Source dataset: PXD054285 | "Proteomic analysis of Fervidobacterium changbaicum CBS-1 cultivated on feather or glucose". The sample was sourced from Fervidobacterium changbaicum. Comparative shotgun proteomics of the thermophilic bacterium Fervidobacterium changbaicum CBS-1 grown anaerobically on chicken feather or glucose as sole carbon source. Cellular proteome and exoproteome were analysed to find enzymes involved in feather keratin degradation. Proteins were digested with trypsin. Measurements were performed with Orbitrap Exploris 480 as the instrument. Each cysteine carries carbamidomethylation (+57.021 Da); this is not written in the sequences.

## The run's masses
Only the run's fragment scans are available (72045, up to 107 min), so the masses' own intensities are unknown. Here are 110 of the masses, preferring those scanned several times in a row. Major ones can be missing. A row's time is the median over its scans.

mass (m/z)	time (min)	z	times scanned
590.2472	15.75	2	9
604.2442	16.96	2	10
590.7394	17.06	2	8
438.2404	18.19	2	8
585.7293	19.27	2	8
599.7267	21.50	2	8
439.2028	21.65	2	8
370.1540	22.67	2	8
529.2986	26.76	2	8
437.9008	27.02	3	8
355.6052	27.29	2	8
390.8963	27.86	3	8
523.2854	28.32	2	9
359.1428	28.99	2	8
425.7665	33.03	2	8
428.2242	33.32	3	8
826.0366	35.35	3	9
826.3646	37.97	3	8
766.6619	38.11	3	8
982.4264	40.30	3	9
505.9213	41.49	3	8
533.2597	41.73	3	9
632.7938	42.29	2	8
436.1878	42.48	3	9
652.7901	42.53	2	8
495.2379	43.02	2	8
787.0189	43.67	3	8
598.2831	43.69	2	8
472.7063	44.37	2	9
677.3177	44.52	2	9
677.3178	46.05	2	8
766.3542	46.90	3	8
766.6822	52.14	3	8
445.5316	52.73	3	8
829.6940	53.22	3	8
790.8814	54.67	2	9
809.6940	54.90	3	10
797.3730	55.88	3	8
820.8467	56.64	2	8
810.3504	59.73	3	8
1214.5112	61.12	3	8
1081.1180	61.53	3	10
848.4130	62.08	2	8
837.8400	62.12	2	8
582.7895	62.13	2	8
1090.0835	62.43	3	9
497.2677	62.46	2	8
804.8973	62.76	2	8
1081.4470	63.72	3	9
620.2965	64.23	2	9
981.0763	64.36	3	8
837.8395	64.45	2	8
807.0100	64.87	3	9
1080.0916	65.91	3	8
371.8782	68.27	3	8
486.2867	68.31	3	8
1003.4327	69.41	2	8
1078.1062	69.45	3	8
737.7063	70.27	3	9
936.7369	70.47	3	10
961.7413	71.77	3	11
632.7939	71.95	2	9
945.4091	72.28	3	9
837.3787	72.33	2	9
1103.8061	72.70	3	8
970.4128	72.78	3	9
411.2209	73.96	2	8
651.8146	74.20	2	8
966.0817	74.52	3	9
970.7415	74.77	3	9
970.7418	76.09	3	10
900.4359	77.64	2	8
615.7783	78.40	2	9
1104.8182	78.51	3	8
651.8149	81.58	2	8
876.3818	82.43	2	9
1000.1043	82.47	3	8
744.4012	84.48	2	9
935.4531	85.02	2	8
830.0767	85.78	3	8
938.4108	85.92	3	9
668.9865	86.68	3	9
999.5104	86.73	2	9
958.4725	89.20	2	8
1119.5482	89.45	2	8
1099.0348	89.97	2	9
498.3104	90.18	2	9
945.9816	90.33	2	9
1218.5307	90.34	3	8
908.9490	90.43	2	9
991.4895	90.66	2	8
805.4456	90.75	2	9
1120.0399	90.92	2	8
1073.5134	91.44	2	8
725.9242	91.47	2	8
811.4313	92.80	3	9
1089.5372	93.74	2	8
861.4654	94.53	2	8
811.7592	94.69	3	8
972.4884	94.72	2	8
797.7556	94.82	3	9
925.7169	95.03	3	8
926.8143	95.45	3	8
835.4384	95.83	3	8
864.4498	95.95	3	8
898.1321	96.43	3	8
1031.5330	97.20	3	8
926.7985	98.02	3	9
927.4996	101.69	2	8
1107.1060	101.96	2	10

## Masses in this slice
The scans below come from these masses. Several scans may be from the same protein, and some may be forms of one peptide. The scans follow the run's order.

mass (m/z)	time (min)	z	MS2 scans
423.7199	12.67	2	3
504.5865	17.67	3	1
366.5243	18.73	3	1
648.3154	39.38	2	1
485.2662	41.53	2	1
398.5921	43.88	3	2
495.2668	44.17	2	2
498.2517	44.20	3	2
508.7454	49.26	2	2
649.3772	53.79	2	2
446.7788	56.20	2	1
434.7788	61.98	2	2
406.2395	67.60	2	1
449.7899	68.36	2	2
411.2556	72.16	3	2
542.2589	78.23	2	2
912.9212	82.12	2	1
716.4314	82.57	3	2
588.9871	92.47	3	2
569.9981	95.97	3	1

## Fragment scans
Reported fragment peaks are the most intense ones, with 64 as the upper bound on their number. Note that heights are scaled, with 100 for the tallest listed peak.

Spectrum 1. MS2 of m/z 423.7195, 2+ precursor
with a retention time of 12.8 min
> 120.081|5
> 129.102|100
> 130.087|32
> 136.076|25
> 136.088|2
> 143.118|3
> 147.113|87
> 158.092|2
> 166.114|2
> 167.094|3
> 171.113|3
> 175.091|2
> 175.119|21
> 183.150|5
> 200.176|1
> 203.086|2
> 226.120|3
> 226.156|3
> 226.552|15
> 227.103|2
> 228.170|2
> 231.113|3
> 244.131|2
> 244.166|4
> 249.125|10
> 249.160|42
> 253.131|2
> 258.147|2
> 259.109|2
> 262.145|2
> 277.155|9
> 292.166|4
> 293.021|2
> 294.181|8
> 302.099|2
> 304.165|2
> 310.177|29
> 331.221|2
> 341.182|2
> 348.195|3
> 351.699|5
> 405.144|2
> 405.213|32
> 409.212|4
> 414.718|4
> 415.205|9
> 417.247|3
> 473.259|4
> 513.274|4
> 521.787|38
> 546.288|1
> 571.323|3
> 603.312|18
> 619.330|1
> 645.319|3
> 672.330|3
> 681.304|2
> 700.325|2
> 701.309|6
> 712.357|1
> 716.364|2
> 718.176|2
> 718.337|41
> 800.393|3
Assignment: unknown

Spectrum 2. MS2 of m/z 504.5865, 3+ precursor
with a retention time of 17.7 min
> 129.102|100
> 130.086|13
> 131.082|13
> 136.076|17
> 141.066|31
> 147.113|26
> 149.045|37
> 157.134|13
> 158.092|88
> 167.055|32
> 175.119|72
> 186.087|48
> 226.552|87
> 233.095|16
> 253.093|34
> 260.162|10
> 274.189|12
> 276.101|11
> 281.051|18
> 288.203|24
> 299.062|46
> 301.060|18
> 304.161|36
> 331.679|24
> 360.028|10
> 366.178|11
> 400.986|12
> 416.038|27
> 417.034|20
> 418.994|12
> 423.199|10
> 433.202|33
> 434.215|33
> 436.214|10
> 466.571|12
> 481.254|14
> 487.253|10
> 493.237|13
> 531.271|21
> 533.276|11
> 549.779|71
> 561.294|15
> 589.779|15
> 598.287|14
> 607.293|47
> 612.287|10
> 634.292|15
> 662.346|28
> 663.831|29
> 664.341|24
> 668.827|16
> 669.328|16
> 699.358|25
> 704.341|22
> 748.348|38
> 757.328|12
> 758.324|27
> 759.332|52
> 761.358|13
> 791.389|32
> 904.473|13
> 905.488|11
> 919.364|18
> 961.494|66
Assignment: NAIDHGIETKEER 99%
Source protein: Chemotaxis protein CheA (CBS1_00375, A0ABX5QPM3)
Interpreted peaks:
- y1, 175.119
- y2, 304.161
- y3, 433.202
- y4, 561.294
- y5, 662.346
- y5²⁺, 331.679
- y6, 791.389
- y7, 904.473
- y8, 961.494
- y8²⁺, 481.254
- y9²⁺, 549.779
- y10²⁺, 607.293
- y11²⁺, 663.831
- y12²⁺, 699.358
- y12³⁺, 466.571
- b2, 186.087
- y10-H2O²⁺, 598.287
- b7-NH3, 704.341
- b10-H2O²⁺, 531.271
- a2, 158.092
- internal-DH, 253.093
- internal-IDH, 366.178
- internal-IDHG, 423.199

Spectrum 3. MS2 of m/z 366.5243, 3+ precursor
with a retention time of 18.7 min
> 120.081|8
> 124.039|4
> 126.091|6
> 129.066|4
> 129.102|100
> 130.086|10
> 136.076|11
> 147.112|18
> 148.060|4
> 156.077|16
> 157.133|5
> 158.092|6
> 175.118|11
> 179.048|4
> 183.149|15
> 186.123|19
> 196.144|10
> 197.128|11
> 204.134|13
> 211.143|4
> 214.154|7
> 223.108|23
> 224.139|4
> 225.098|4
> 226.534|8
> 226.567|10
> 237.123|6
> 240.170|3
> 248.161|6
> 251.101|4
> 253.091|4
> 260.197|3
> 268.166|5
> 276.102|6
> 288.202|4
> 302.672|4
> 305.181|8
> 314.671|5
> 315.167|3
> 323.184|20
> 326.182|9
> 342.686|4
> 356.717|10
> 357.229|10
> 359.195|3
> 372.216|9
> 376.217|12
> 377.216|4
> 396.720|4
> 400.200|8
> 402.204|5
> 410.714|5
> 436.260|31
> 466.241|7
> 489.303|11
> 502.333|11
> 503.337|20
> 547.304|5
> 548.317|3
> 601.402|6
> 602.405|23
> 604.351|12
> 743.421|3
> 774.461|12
Compared with scan 2, this peptide measures about 414.19 Da lighter. Shifted by that mass, divided by the ion's charge: that scan's y4 to 147.112 (y1 here), y5 to 248.161 (y2 here), y8 to 547.304 (y5 here), y9²⁺ to 342.686 (y6²⁺ here), y10²⁺ to 400.200 (y7²⁺ here).
Assignment: NAIDHGIETK 90%
Source protein: Chemotaxis protein CheA (CBS1_00375, A0ABX5QPM3)
Interpreted peaks:
- y1, 147.112
- y2, 248.161
- y5, 547.304
- y6²⁺, 342.686
- y7²⁺, 400.200
- y1-H2O, 129.102
- y1-NH3, 130.086
- y3-H2O, 359.195
- a2, 158.092

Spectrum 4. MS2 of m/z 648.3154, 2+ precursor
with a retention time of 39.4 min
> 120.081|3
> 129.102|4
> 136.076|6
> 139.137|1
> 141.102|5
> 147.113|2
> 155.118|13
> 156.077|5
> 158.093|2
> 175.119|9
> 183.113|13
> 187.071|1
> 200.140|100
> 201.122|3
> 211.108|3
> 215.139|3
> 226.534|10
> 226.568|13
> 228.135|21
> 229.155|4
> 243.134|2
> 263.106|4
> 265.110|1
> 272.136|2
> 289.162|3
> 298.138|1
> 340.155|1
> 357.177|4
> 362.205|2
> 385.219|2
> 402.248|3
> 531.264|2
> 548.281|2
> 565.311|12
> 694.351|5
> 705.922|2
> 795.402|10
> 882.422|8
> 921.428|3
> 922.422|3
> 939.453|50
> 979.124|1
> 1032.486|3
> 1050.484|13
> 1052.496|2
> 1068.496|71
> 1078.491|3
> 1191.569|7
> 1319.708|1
Assignment: NIEGSTEYLNR 99%
Source protein: RNase adapter RapZ (CBS1_04880, A0AAE5XBB5)
Interpreted peaks:
- y1, 175.119
- y2, 289.162
- y3, 402.248
- y4, 565.311
- y5, 694.351
- y6, 795.402
- y8, 939.453
- y9, 1068.496
- b2, 228.135
- b3, 357.177
- y1-NH3, 158.093
- y2-NH3, 272.136
- y3-NH3, 385.219
- y4-NH3, 548.281
- y8-NH3, 922.422
- y9-H2O, 1050.484
- b2-NH3, 211.108
- a2, 200.140
- internal-EG, 187.071
- internal-IE-CO, 215.139
- internal-IE, 243.134
- imm Y, 136.076

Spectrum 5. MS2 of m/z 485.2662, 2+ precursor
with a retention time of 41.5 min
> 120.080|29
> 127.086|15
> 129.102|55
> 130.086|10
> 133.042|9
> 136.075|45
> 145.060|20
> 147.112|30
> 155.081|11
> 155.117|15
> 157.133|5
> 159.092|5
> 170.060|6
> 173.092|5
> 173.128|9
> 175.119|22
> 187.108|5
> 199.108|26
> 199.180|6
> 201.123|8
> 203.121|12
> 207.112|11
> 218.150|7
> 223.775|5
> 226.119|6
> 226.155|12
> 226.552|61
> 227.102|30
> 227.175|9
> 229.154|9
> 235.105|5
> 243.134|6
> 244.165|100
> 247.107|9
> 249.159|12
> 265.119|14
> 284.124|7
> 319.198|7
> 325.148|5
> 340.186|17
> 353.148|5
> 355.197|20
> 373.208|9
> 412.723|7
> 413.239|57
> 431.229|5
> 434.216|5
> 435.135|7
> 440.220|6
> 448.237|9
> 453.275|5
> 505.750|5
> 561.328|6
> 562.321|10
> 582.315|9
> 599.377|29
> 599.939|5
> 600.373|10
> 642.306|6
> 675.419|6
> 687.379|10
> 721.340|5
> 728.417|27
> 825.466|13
Assignment: SGPELLEPK 99%
Source protein: Fibronectin type III domain-containing protein (CBS1_08430, A0ABX5QT92)
Interpreted peaks:
- y1, 147.112
- y2, 244.165
- y3, 373.208
- y5, 599.377
- y6, 728.417
- y7, 825.466
- y7²⁺, 413.239
- b2, 145.060
- y1-H2O, 129.102
- y1-NH3, 130.086
- y2-H2O, 226.155
- y3-H2O, 355.197
- b4-H2O, 353.148
- internal-GPE, 284.124
- internal-PEL, 340.186
- internal-PELLE, 582.315

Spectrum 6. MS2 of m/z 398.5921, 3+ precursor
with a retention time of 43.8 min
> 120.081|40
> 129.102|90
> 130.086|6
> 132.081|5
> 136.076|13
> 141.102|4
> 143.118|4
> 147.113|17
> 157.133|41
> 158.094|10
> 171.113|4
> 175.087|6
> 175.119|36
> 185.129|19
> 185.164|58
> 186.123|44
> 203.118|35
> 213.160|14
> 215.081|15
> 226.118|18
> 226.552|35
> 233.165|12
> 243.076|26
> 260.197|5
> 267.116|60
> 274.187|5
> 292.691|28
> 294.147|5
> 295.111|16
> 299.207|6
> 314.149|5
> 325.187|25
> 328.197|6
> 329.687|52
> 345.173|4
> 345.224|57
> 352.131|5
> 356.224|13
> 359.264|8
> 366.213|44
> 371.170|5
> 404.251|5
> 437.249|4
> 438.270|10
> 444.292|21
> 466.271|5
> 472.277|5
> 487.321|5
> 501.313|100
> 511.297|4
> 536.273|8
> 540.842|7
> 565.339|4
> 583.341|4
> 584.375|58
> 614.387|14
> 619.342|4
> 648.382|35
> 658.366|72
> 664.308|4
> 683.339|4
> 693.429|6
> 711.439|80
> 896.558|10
Assignment: IALGKPPIGTVK 99%
Source protein: Chemotaxis protein CheA (CBS1_00375, A0ABX5QPM3)
Interpreted peaks:
- y1, 147.113
- y4, 404.251
- y6, 614.387
- y7, 711.439
- y7²⁺, 356.224
- y9, 896.558
- y11²⁺, 540.842
- b2, 185.129
- y1-H2O, 129.102
- y1-NH3, 130.086
- y7-H2O, 693.429
- b5-H2O²⁺, 233.165
- a2, 157.133
Likely interfering peptide: M[Oxidation]FGVGIR, 2+, precursor 398.21. Ions: y1 175.119, b2 295.111, y3 345.224, b3 352.131, y4 444.292, y5 501.313, y6 648.382

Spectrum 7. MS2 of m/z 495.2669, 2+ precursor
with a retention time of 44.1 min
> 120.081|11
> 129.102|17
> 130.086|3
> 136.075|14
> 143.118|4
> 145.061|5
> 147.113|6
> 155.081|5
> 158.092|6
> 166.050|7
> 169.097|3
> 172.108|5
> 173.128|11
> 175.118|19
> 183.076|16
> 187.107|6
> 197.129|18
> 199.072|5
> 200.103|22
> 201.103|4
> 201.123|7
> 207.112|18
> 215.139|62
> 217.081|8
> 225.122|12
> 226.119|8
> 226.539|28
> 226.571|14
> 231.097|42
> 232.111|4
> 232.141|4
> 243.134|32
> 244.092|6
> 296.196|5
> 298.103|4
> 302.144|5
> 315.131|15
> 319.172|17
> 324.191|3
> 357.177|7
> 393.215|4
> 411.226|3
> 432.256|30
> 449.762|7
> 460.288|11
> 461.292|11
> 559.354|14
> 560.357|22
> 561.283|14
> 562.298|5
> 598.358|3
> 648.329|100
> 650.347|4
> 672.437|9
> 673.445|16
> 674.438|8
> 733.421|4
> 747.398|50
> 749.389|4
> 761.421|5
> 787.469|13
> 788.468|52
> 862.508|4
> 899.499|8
Assignment: ELVSELSGR 99%
Source protein: Chemotaxis protein CheA (CBS1_00375, A0ABX5QPM3)
Interpreted peaks:
- y1, 175.118
- y2, 232.141
- y3, 319.172
- y4, 432.256
- y6, 648.329
- y7, 747.398
- b2, 243.134
- y1-NH3, 158.092
- y3-NH3, 302.144
- b2-H2O, 225.122
- b3-H2O, 324.191
- b4-H2O, 411.226
- a2, 215.139
Likely interfering peptide: AQDIVTAIR, 2+, precursor 493.78. Ions: b2 200.103, b3 315.131, y4 460.288, y5 559.354, y6 672.437, y7 787.469

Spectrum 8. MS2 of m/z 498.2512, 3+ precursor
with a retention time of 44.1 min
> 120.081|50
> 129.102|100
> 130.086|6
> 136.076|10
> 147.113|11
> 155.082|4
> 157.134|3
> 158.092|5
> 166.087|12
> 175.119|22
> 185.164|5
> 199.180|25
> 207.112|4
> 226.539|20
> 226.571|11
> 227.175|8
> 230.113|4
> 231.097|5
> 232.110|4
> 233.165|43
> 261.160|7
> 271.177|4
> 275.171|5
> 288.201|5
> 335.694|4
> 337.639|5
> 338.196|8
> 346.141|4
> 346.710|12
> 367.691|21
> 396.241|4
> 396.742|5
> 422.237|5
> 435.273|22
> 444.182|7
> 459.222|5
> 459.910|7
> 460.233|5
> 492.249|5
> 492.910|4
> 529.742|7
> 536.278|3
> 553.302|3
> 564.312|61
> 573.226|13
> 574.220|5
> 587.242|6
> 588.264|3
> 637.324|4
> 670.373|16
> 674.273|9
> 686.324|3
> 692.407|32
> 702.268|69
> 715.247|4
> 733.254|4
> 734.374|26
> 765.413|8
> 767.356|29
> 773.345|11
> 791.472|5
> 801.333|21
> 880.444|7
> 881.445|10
Assignment: DGRDEEVKEFLR 99%
Source protein: RNase adapter RapZ (CBS1_04880, A0AAE5XBB5)
Interpreted peaks:
- y1, 175.119
- y2, 288.201
- y3, 435.273
- y4, 564.312
- y5, 692.407
- y5²⁺, 346.710
- y6, 791.472
- y6²⁺, 396.241
- y11³⁺, 459.910
- b4, 444.182
- b5, 573.226
- b6, 702.268
- b7, 801.333
- b9²⁺, 529.742
- y1-NH3, 158.092
- y2-NH3, 271.177
- y5-NH3²⁺, 338.196
- a6, 674.273
- a7, 773.345
- prec-H2O³⁺, 492.249
- internal-FL-CO, 233.165
- internal-FL, 261.160
- imm F, 120.081
Likely interfering peptide: ILSEEFGAK, 2+, precursor 497.27. Ions: y1 147.113, b2 227.175, y3 275.171, y4 422.237, y7 767.356, y8 880.444

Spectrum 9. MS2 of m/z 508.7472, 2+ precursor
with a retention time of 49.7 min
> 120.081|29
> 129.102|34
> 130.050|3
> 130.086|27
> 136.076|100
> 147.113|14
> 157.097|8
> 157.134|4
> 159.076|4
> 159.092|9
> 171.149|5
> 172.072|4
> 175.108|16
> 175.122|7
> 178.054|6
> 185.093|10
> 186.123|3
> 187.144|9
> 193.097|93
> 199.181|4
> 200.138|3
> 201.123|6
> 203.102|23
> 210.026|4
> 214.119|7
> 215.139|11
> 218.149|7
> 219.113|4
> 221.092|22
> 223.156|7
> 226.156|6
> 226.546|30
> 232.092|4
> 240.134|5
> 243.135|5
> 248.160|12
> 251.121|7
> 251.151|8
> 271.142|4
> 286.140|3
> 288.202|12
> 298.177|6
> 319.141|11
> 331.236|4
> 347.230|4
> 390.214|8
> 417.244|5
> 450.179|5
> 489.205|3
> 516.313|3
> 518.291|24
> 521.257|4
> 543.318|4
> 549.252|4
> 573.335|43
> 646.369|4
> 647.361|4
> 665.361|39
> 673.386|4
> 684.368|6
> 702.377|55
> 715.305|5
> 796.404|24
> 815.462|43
Assignment: GYMFGNVTK 99%
Source protein: RNase adapter RapZ (CBS1_04880, A0AAE5XBB5)
Interpreted peaks:
- y1, 147.113
- y2, 248.160
- y3, 347.230
- y5, 518.291
- y6, 665.361
- y7, 796.404
- b2, 221.092
- y1-H2O, 129.102
- y1-NH3, 130.086
- a2, 193.097
- internal-GN, 172.072
- internal-NV-CO, 186.123
- internal-VT, 201.123
- internal-NV, 214.119
- internal-GNV, 271.142
- internal-FGN, 319.141
- internal-MFGN, 450.179
- imm F, 120.081
- imm Y, 136.076

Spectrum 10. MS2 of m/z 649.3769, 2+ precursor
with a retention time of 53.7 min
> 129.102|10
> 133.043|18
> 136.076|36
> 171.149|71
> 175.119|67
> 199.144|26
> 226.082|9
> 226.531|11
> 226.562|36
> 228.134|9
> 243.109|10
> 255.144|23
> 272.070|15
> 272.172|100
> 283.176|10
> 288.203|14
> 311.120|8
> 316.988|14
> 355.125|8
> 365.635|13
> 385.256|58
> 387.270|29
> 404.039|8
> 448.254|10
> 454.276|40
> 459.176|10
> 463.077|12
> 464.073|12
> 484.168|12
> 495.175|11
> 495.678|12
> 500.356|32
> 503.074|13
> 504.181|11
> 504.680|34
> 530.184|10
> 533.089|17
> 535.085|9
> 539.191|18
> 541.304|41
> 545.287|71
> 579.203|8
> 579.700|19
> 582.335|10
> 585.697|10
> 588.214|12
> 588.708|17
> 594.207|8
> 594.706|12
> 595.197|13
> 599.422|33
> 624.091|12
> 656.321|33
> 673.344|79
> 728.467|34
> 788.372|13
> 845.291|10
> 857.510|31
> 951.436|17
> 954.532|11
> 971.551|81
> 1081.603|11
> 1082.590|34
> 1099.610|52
Assignment: VVQNEEVIVIR 99%
Source protein: Chemotaxis protein CheA (CBS1_00375, A0ABX5QPM3)
Interpreted peaks:
- y1, 175.119
- y2, 288.203
- y3, 387.270
- y4, 500.356
- y5, 599.422
- y6, 728.467
- y7, 857.510
- y8, 971.551
- y9, 1099.610
- b2, 199.144
- y8-NH3, 954.532
- y9-H2O, 1081.603
- y9-NH3, 1082.590
- y9-H2O²⁺, 541.304
- a2, 171.149

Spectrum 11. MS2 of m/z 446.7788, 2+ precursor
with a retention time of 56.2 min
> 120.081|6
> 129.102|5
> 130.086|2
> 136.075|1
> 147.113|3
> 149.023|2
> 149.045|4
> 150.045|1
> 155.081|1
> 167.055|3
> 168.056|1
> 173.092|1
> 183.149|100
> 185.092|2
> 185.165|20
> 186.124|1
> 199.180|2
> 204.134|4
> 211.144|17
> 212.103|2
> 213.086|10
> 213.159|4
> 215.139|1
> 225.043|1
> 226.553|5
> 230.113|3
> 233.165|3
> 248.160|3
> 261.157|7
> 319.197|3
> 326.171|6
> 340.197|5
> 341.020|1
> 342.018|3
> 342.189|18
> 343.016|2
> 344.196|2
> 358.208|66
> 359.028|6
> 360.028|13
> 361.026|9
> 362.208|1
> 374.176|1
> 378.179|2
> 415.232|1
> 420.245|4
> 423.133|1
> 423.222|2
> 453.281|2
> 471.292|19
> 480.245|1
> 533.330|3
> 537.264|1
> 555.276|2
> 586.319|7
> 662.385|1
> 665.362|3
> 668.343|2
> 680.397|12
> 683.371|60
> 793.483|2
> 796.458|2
Assignment: VIFLTATK 90%
Source protein: RNase adapter RapZ (CBS1_04880, A0AAE5XBB5)
Interpreted peaks:
- y1, 147.113
- y2, 248.160
- y3, 319.197
- y4, 420.245
- y5, 533.330
- y6, 680.397
- y7, 793.483
- b2, 213.159
- y1-H2O, 129.102
- y1-NH3, 130.086
- y6-H2O, 662.385
- a2, 185.165
- imm F, 120.081

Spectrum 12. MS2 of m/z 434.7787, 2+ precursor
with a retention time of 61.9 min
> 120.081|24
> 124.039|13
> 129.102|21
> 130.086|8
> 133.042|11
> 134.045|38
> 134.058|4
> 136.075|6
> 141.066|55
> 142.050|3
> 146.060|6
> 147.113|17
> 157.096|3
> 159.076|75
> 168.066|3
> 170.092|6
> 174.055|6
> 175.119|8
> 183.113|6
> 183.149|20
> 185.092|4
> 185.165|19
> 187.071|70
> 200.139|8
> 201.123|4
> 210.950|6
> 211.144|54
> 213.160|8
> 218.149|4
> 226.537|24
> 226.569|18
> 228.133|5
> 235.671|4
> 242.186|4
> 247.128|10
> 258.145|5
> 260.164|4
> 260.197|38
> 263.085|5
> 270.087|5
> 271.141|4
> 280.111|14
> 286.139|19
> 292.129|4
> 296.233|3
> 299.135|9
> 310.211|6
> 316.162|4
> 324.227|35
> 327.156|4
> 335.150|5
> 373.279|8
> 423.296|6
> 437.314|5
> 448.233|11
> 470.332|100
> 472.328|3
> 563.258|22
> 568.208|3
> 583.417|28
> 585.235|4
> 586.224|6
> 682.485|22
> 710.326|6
Assignment: GEVIPLIK 99%
Source protein: Chemotaxis protein CheA (CBS1_00375, A0ABX5QPM3)
Interpreted peaks:
- y1, 147.113
- y2, 260.197
- y3, 373.279
- y4, 470.332
- y4²⁺, 235.671
- y5, 583.417
- y6, 682.485
- b2, 187.071
- b3, 286.139
- y1-H2O, 129.102
- y1-NH3, 130.086
- y2-H2O, 242.186
- a2, 159.076
- a3, 258.145
- internal-IP-CO, 183.149
- internal-VI-CO, 185.165
- internal-IP, 211.144
- internal-VI, 213.160
- internal-VIP, 310.211
- internal-IPL, 324.227
- internal-VIPL, 423.296
- internal-IPLI, 437.314

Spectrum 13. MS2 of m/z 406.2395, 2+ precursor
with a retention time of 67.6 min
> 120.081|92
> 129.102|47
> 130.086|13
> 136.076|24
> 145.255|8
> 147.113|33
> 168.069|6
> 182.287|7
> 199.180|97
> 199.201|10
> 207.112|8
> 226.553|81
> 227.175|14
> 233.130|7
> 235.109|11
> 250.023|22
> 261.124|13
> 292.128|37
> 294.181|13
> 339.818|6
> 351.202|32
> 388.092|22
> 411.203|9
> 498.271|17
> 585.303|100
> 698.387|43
Assignment: IISFGFK 99%
Source protein: RNase adapter RapZ (CBS1_04880, A0AAE5XBB5)
Interpreted peaks:
- y1, 147.113
- y2, 294.181
- y3, 351.202
- y4, 498.271
- y5, 585.303
- y6, 698.387
- b2, 227.175
- y1-H2O, 129.102
- y1-NH3, 130.086
- a2, 199.180
- internal-SF-CO, 207.112
- internal-SF, 235.109
- internal-SFG, 292.128
- imm F, 120.081

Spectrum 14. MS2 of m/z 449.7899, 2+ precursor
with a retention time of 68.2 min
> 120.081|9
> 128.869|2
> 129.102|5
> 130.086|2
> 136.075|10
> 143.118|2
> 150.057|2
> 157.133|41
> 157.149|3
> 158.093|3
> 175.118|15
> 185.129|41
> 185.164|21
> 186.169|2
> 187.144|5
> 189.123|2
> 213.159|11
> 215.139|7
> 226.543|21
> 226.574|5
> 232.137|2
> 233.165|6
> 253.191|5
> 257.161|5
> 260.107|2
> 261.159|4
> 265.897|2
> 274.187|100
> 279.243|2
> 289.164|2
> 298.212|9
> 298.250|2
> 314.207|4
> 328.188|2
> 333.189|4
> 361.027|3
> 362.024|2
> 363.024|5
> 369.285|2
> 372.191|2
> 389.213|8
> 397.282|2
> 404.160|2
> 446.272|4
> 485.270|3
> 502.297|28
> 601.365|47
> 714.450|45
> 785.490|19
Assignment: LAIVIDVR 99%
Source protein: RNase adapter RapZ (CBS1_04880, A0AAE5XBB5)
Interpreted peaks:
- y1, 175.118
- y2, 274.187
- y3, 389.213
- y4, 502.297
- y5, 601.365
- y6, 714.450
- y7, 785.490
- b2, 185.129
- b3, 298.212
- b4, 397.282
- y1-NH3, 158.093
- y2-NH3, 257.161
- y3-NH3, 372.191
- y4-NH3, 485.270
- a2, 157.133
- a4, 369.285
- internal-IV-CO, 185.164
- internal-IV, 213.159
- internal-VID, 328.188
- internal-IV-CO iso1, 186.169

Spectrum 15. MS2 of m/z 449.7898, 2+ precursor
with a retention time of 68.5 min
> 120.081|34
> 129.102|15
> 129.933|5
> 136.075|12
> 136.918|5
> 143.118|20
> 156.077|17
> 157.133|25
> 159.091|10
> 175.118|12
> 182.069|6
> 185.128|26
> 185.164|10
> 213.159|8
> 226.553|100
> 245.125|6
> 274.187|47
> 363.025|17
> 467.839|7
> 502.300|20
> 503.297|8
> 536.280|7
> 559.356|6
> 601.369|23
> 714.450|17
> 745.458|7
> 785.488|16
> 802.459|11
Same precursor as scan 14 and at about the same time. The peaks in common include that scan's b2, y1, y2, y4, y5, y6 and y7.
Assignment: LAIVIDVR 99%
Source protein: RNase adapter RapZ (CBS1_04880, A0AAE5XBB5)
Interpreted peaks:
- y1, 175.118
- y2, 274.187
- y4, 502.300
- y5, 601.369
- y6, 714.450
- y7, 785.488
- b2, 185.128
- a2, 157.133

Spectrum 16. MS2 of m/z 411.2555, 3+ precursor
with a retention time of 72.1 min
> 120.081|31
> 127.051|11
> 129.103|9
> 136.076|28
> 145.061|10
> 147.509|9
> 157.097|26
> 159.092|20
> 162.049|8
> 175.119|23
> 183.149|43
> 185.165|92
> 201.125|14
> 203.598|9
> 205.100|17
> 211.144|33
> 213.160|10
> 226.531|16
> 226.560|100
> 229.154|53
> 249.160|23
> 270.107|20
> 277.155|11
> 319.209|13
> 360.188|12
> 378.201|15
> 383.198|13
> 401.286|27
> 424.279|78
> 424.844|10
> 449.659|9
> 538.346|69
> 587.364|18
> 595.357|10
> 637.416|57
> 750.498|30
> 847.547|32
Assignment: VIGDPLVHLIR 99%
Source protein: Chemotaxis protein CheA (CBS1_00375, A0ABX5QPM3)
Interpreted peaks:
- y1, 175.119
- y3, 401.286
- y4, 538.346
- y5, 637.416
- y5²⁺, 319.209
- y6, 750.498
- y7, 847.547
- y7²⁺, 424.279
- b2, 213.160
- a2, 185.165
- internal-PL-CO, 183.149
- internal-PL, 211.144
- internal-GDP, 270.107

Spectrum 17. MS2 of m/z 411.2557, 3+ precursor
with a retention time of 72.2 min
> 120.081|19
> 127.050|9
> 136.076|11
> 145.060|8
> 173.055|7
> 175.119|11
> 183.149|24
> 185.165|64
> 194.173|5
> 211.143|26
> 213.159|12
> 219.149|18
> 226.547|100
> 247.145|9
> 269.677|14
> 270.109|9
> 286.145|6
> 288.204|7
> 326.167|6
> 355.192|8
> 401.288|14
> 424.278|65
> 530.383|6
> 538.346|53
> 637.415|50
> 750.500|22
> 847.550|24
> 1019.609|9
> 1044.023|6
The same precursor as scan 16 and at about the same time. Shared peaks include that scan's b2, y1, y3, y4, y5, y6, y7 and y7²⁺.
Assignment: VIGDPLVHLIR 99%
Source protein: Chemotaxis protein CheA (CBS1_00375, A0ABX5QPM3)
Interpreted peaks:
- y1, 175.119
- y2, 288.204
- y3, 401.288
- y4, 538.346
- y4²⁺, 269.677
- y5, 637.415
- y6, 750.500
- y7, 847.550
- y7²⁺, 424.278
- y9, 1019.609
- b2, 213.159
- a2, 185.165
- internal-GD-CO, 145.060
- internal-GD, 173.055
- internal-PL-CO, 183.149
- internal-PL, 211.143
- internal-GDP, 270.109

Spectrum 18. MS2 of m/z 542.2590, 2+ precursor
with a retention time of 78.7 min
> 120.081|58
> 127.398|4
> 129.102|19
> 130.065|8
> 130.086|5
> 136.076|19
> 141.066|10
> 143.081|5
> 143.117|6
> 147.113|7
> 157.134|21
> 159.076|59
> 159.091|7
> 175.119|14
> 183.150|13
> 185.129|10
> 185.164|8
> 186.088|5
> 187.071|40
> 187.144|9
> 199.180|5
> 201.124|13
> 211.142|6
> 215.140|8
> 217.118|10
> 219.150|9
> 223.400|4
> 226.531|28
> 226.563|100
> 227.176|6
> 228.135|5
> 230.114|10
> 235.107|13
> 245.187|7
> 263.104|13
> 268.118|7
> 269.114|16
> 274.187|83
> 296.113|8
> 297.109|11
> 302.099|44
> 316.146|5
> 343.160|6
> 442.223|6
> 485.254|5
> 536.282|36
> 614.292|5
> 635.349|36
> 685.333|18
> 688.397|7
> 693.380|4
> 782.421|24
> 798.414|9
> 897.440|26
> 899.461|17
Assignment: DADFVFDVR 99%
Source protein: RNase adapter RapZ (CBS1_04880, A0AAE5XBB5)
Interpreted peaks:
- y1, 175.119
- y2, 274.187
- y4, 536.282
- y5, 635.349
- y6, 782.421
- y7, 897.440
- b2, 187.071
- b3, 302.099
- a2, 159.076
- internal-DF-CO, 235.107
- internal-DF, 263.104
- imm F, 120.081

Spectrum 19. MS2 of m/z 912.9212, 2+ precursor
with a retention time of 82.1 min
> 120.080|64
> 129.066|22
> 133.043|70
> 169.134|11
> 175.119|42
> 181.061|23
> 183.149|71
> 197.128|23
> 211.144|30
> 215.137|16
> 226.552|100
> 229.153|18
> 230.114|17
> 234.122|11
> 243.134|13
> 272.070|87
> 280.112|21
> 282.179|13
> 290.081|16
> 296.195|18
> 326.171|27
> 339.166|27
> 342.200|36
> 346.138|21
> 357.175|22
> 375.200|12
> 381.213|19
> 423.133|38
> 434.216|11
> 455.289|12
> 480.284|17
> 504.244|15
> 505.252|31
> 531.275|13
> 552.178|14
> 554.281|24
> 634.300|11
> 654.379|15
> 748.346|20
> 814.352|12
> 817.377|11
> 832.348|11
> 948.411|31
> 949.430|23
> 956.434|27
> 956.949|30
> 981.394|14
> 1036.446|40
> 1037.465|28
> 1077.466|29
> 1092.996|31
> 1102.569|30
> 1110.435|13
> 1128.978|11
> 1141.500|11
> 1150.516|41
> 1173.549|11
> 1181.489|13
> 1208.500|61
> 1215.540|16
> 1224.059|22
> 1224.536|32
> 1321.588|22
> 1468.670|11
Assignment: EINFIMEGEETELDR 99%
Source protein: Chemotaxis protein CheA (CBS1_00375, A0ABX5QPM3)
Interpreted peaks:
- y1, 175.119
- y8, 948.411
- y9, 1077.466
- y10, 1208.500
- y11, 1321.588
- y12, 1468.670
- b2, 243.134
- b3, 357.175
- b4, 504.244
- b3-H2O, 339.166
- a2, 215.137
- internal-INF, 375.200
- imm F, 120.080

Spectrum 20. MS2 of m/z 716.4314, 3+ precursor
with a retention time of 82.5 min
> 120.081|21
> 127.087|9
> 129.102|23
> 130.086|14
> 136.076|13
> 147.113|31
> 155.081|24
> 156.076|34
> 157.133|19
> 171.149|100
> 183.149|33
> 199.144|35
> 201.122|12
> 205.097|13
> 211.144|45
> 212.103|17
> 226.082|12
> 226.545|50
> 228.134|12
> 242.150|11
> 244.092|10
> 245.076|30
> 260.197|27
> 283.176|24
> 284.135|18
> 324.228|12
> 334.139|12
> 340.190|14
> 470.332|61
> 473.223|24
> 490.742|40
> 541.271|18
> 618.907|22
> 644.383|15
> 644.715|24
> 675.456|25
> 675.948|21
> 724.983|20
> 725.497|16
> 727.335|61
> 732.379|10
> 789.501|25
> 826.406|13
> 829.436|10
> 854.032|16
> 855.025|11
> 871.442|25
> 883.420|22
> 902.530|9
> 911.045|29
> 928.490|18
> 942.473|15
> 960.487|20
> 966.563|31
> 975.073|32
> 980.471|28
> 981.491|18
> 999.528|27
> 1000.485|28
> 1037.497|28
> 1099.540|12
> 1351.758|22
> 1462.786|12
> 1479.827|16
Compared with scan 12, this peptide measures about 1278.73 Da heavier. The peaks in common include that scan's y1, y2 and y4.
Assignment: VVQNEEVIVIRGEVIPLIK 99%
Source protein: Chemotaxis protein CheA (CBS1_00375, A0ABX5QPM3)
Interpreted peaks:
- y1, 147.113
- y2, 260.197
- y4, 470.332
- y11²⁺, 618.907
- y13²⁺, 724.983
- y14²⁺, 789.501
- y15²⁺, 854.032
- y16²⁺, 911.045
- y17²⁺, 975.073
- b2, 199.144
- y1-H2O, 129.102
- y1-NH3, 130.086
- y16-NH3²⁺, 902.530
- y17-NH3²⁺, 966.563
- a2, 171.149
- internal-IPL, 324.228

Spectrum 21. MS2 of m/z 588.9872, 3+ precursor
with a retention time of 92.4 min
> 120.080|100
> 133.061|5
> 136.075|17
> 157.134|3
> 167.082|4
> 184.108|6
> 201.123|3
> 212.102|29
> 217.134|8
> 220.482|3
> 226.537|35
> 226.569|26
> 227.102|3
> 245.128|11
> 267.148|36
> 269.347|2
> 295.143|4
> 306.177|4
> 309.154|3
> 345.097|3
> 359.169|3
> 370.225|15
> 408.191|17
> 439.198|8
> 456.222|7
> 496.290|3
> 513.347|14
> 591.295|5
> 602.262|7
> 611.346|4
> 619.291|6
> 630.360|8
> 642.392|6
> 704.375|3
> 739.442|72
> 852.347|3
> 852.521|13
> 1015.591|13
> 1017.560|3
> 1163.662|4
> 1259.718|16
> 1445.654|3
Assignment: FFPNPFYIPELRPK 99%
Source protein: RNase adapter RapZ (CBS1_04880, A0AAE5XBB5)
Interpreted peaks:
- y4, 513.347
- y5, 642.392
- y6, 739.442
- y6²⁺, 370.225
- y7, 852.521
- y8, 1015.591
- y10, 1259.718
- y10²⁺, 630.360
- b2, 295.143
- a2, 267.148
- internal-PN-CO, 184.108
- internal-PN, 212.102
- internal-FP-CO, 217.134
- internal-PE, 227.102
- internal-FP, 245.128
- internal-PNP, 309.154
- internal-FPN, 359.169
- internal-PFY, 408.191
- internal-FPNP, 456.222
- internal-PELR, 496.290
- imm F, 120.080
- imm Y, 136.075

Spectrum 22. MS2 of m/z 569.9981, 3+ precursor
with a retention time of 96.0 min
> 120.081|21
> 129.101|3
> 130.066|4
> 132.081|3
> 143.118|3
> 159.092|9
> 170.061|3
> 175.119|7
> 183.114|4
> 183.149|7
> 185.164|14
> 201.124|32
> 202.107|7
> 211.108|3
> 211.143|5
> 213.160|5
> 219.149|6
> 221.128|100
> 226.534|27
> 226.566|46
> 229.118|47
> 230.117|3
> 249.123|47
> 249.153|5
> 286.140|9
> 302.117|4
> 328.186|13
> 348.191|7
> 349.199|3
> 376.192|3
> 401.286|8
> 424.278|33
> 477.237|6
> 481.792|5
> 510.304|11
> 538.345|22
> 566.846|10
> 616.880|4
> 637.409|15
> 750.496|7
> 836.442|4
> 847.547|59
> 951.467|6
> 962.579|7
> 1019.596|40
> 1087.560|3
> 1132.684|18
Against scan 17, this peptide measures about 476.23 Da heavier. The peaks in common include scan 17's y1, y3, y4, y5, y6, y7, y7²⁺ and y9.
Assignment: TFVEVIGDPLVHLIR 99%
Source protein: Chemotaxis protein CheA (CBS1_00375, A0ABX5QPM3)
Interpreted peaks:
- y1, 175.119
- y3, 401.286
- y4, 538.345
- y5, 637.409
- y6, 750.496
- y7, 847.547
- y7²⁺, 424.278
- y8, 962.579
- y8²⁺, 481.792
- y9, 1019.596
- y9²⁺, 510.304
- y10, 1132.684
- y10²⁺, 566.846
- b2, 249.123
- b3, 348.191
- b4, 477.237
- a2, 221.128
- internal-PL-CO, 183.149
- internal-VI-CO, 185.164
- internal-VE-CO, 201.124
- internal-VE-H2O, 211.108
- internal-PL, 211.143
- internal-VI, 213.160
- internal-VE, 229.118
- internal-IGD, 286.140
- internal-VEV, 328.186
- imm F, 120.081

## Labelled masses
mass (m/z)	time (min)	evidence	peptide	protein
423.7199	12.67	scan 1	not assigned	-
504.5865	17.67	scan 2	NAIDHGIETKEER	Chemotaxis protein CheA (A0ABX5QPM3)
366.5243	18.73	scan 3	NAIDHGIETK	Chemotaxis protein CheA (A0ABX5QPM3)
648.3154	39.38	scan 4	NIEGSTEYLNR	RNase adapter RapZ (A0AAE5XBB5)
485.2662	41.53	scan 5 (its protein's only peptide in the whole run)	SGPELLEPK	Fibronectin type III domain-containing protein (A0ABX5QT92) (rests on one peptide)
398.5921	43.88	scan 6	IALGKPPIGTVK	Chemotaxis protein CheA (A0ABX5QPM3)
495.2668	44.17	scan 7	ELVSELSGR	Chemotaxis protein CheA (A0ABX5QPM3)
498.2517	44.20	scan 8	DGRDEEVKEFLR	RNase adapter RapZ (A0AAE5XBB5)
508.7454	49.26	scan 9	GYMFGNVTK	RNase adapter RapZ (A0AAE5XBB5)
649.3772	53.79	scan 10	VVQNEEVIVIR	Chemotaxis protein CheA (A0ABX5QPM3)
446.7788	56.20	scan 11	VIFLTATK	RNase adapter RapZ (A0AAE5XBB5)
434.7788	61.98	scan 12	GEVIPLIK	Chemotaxis protein CheA (A0ABX5QPM3)
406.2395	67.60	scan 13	IISFGFK	RNase adapter RapZ (A0AAE5XBB5)
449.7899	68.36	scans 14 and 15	LAIVIDVR	RNase adapter RapZ (A0AAE5XBB5)
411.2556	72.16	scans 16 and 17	VIGDPLVHLIR	Chemotaxis protein CheA (A0ABX5QPM3)
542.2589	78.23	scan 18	DADFVFDVR	RNase adapter RapZ (A0AAE5XBB5)
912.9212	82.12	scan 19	EINFIMEGEETELDR	Chemotaxis protein CheA (A0ABX5QPM3)
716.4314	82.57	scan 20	VVQNEEVIVIRGEVIPLIK	Chemotaxis protein CheA (A0ABX5QPM3)
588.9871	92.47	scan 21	FFPNPFYIPELRPK	RNase adapter RapZ (A0AAE5XBB5)
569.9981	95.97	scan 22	TFVEVIGDPLVHLIR	Chemotaxis protein CheA (A0ABX5QPM3)

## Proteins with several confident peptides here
- Scans 2, 3, 6, 7, 10, 12, 16, 17, 19, 20 and 22: 10 peptides of Chemotaxis protein CheA (CBS1_00375, A0ABX5QPM3). These scans cover residues 385-439, 501-509 and 582-600 of its 680 residues.
- Scans 4, 8, 9, 11, 13, 14, 15, 18 and 21: 8 peptides of RNase adapter RapZ (CBS1_04880, A0AAE5XBB5). These scans cover residues 52-68, 82-89, 164-170 and 176-221 of its 282 residues.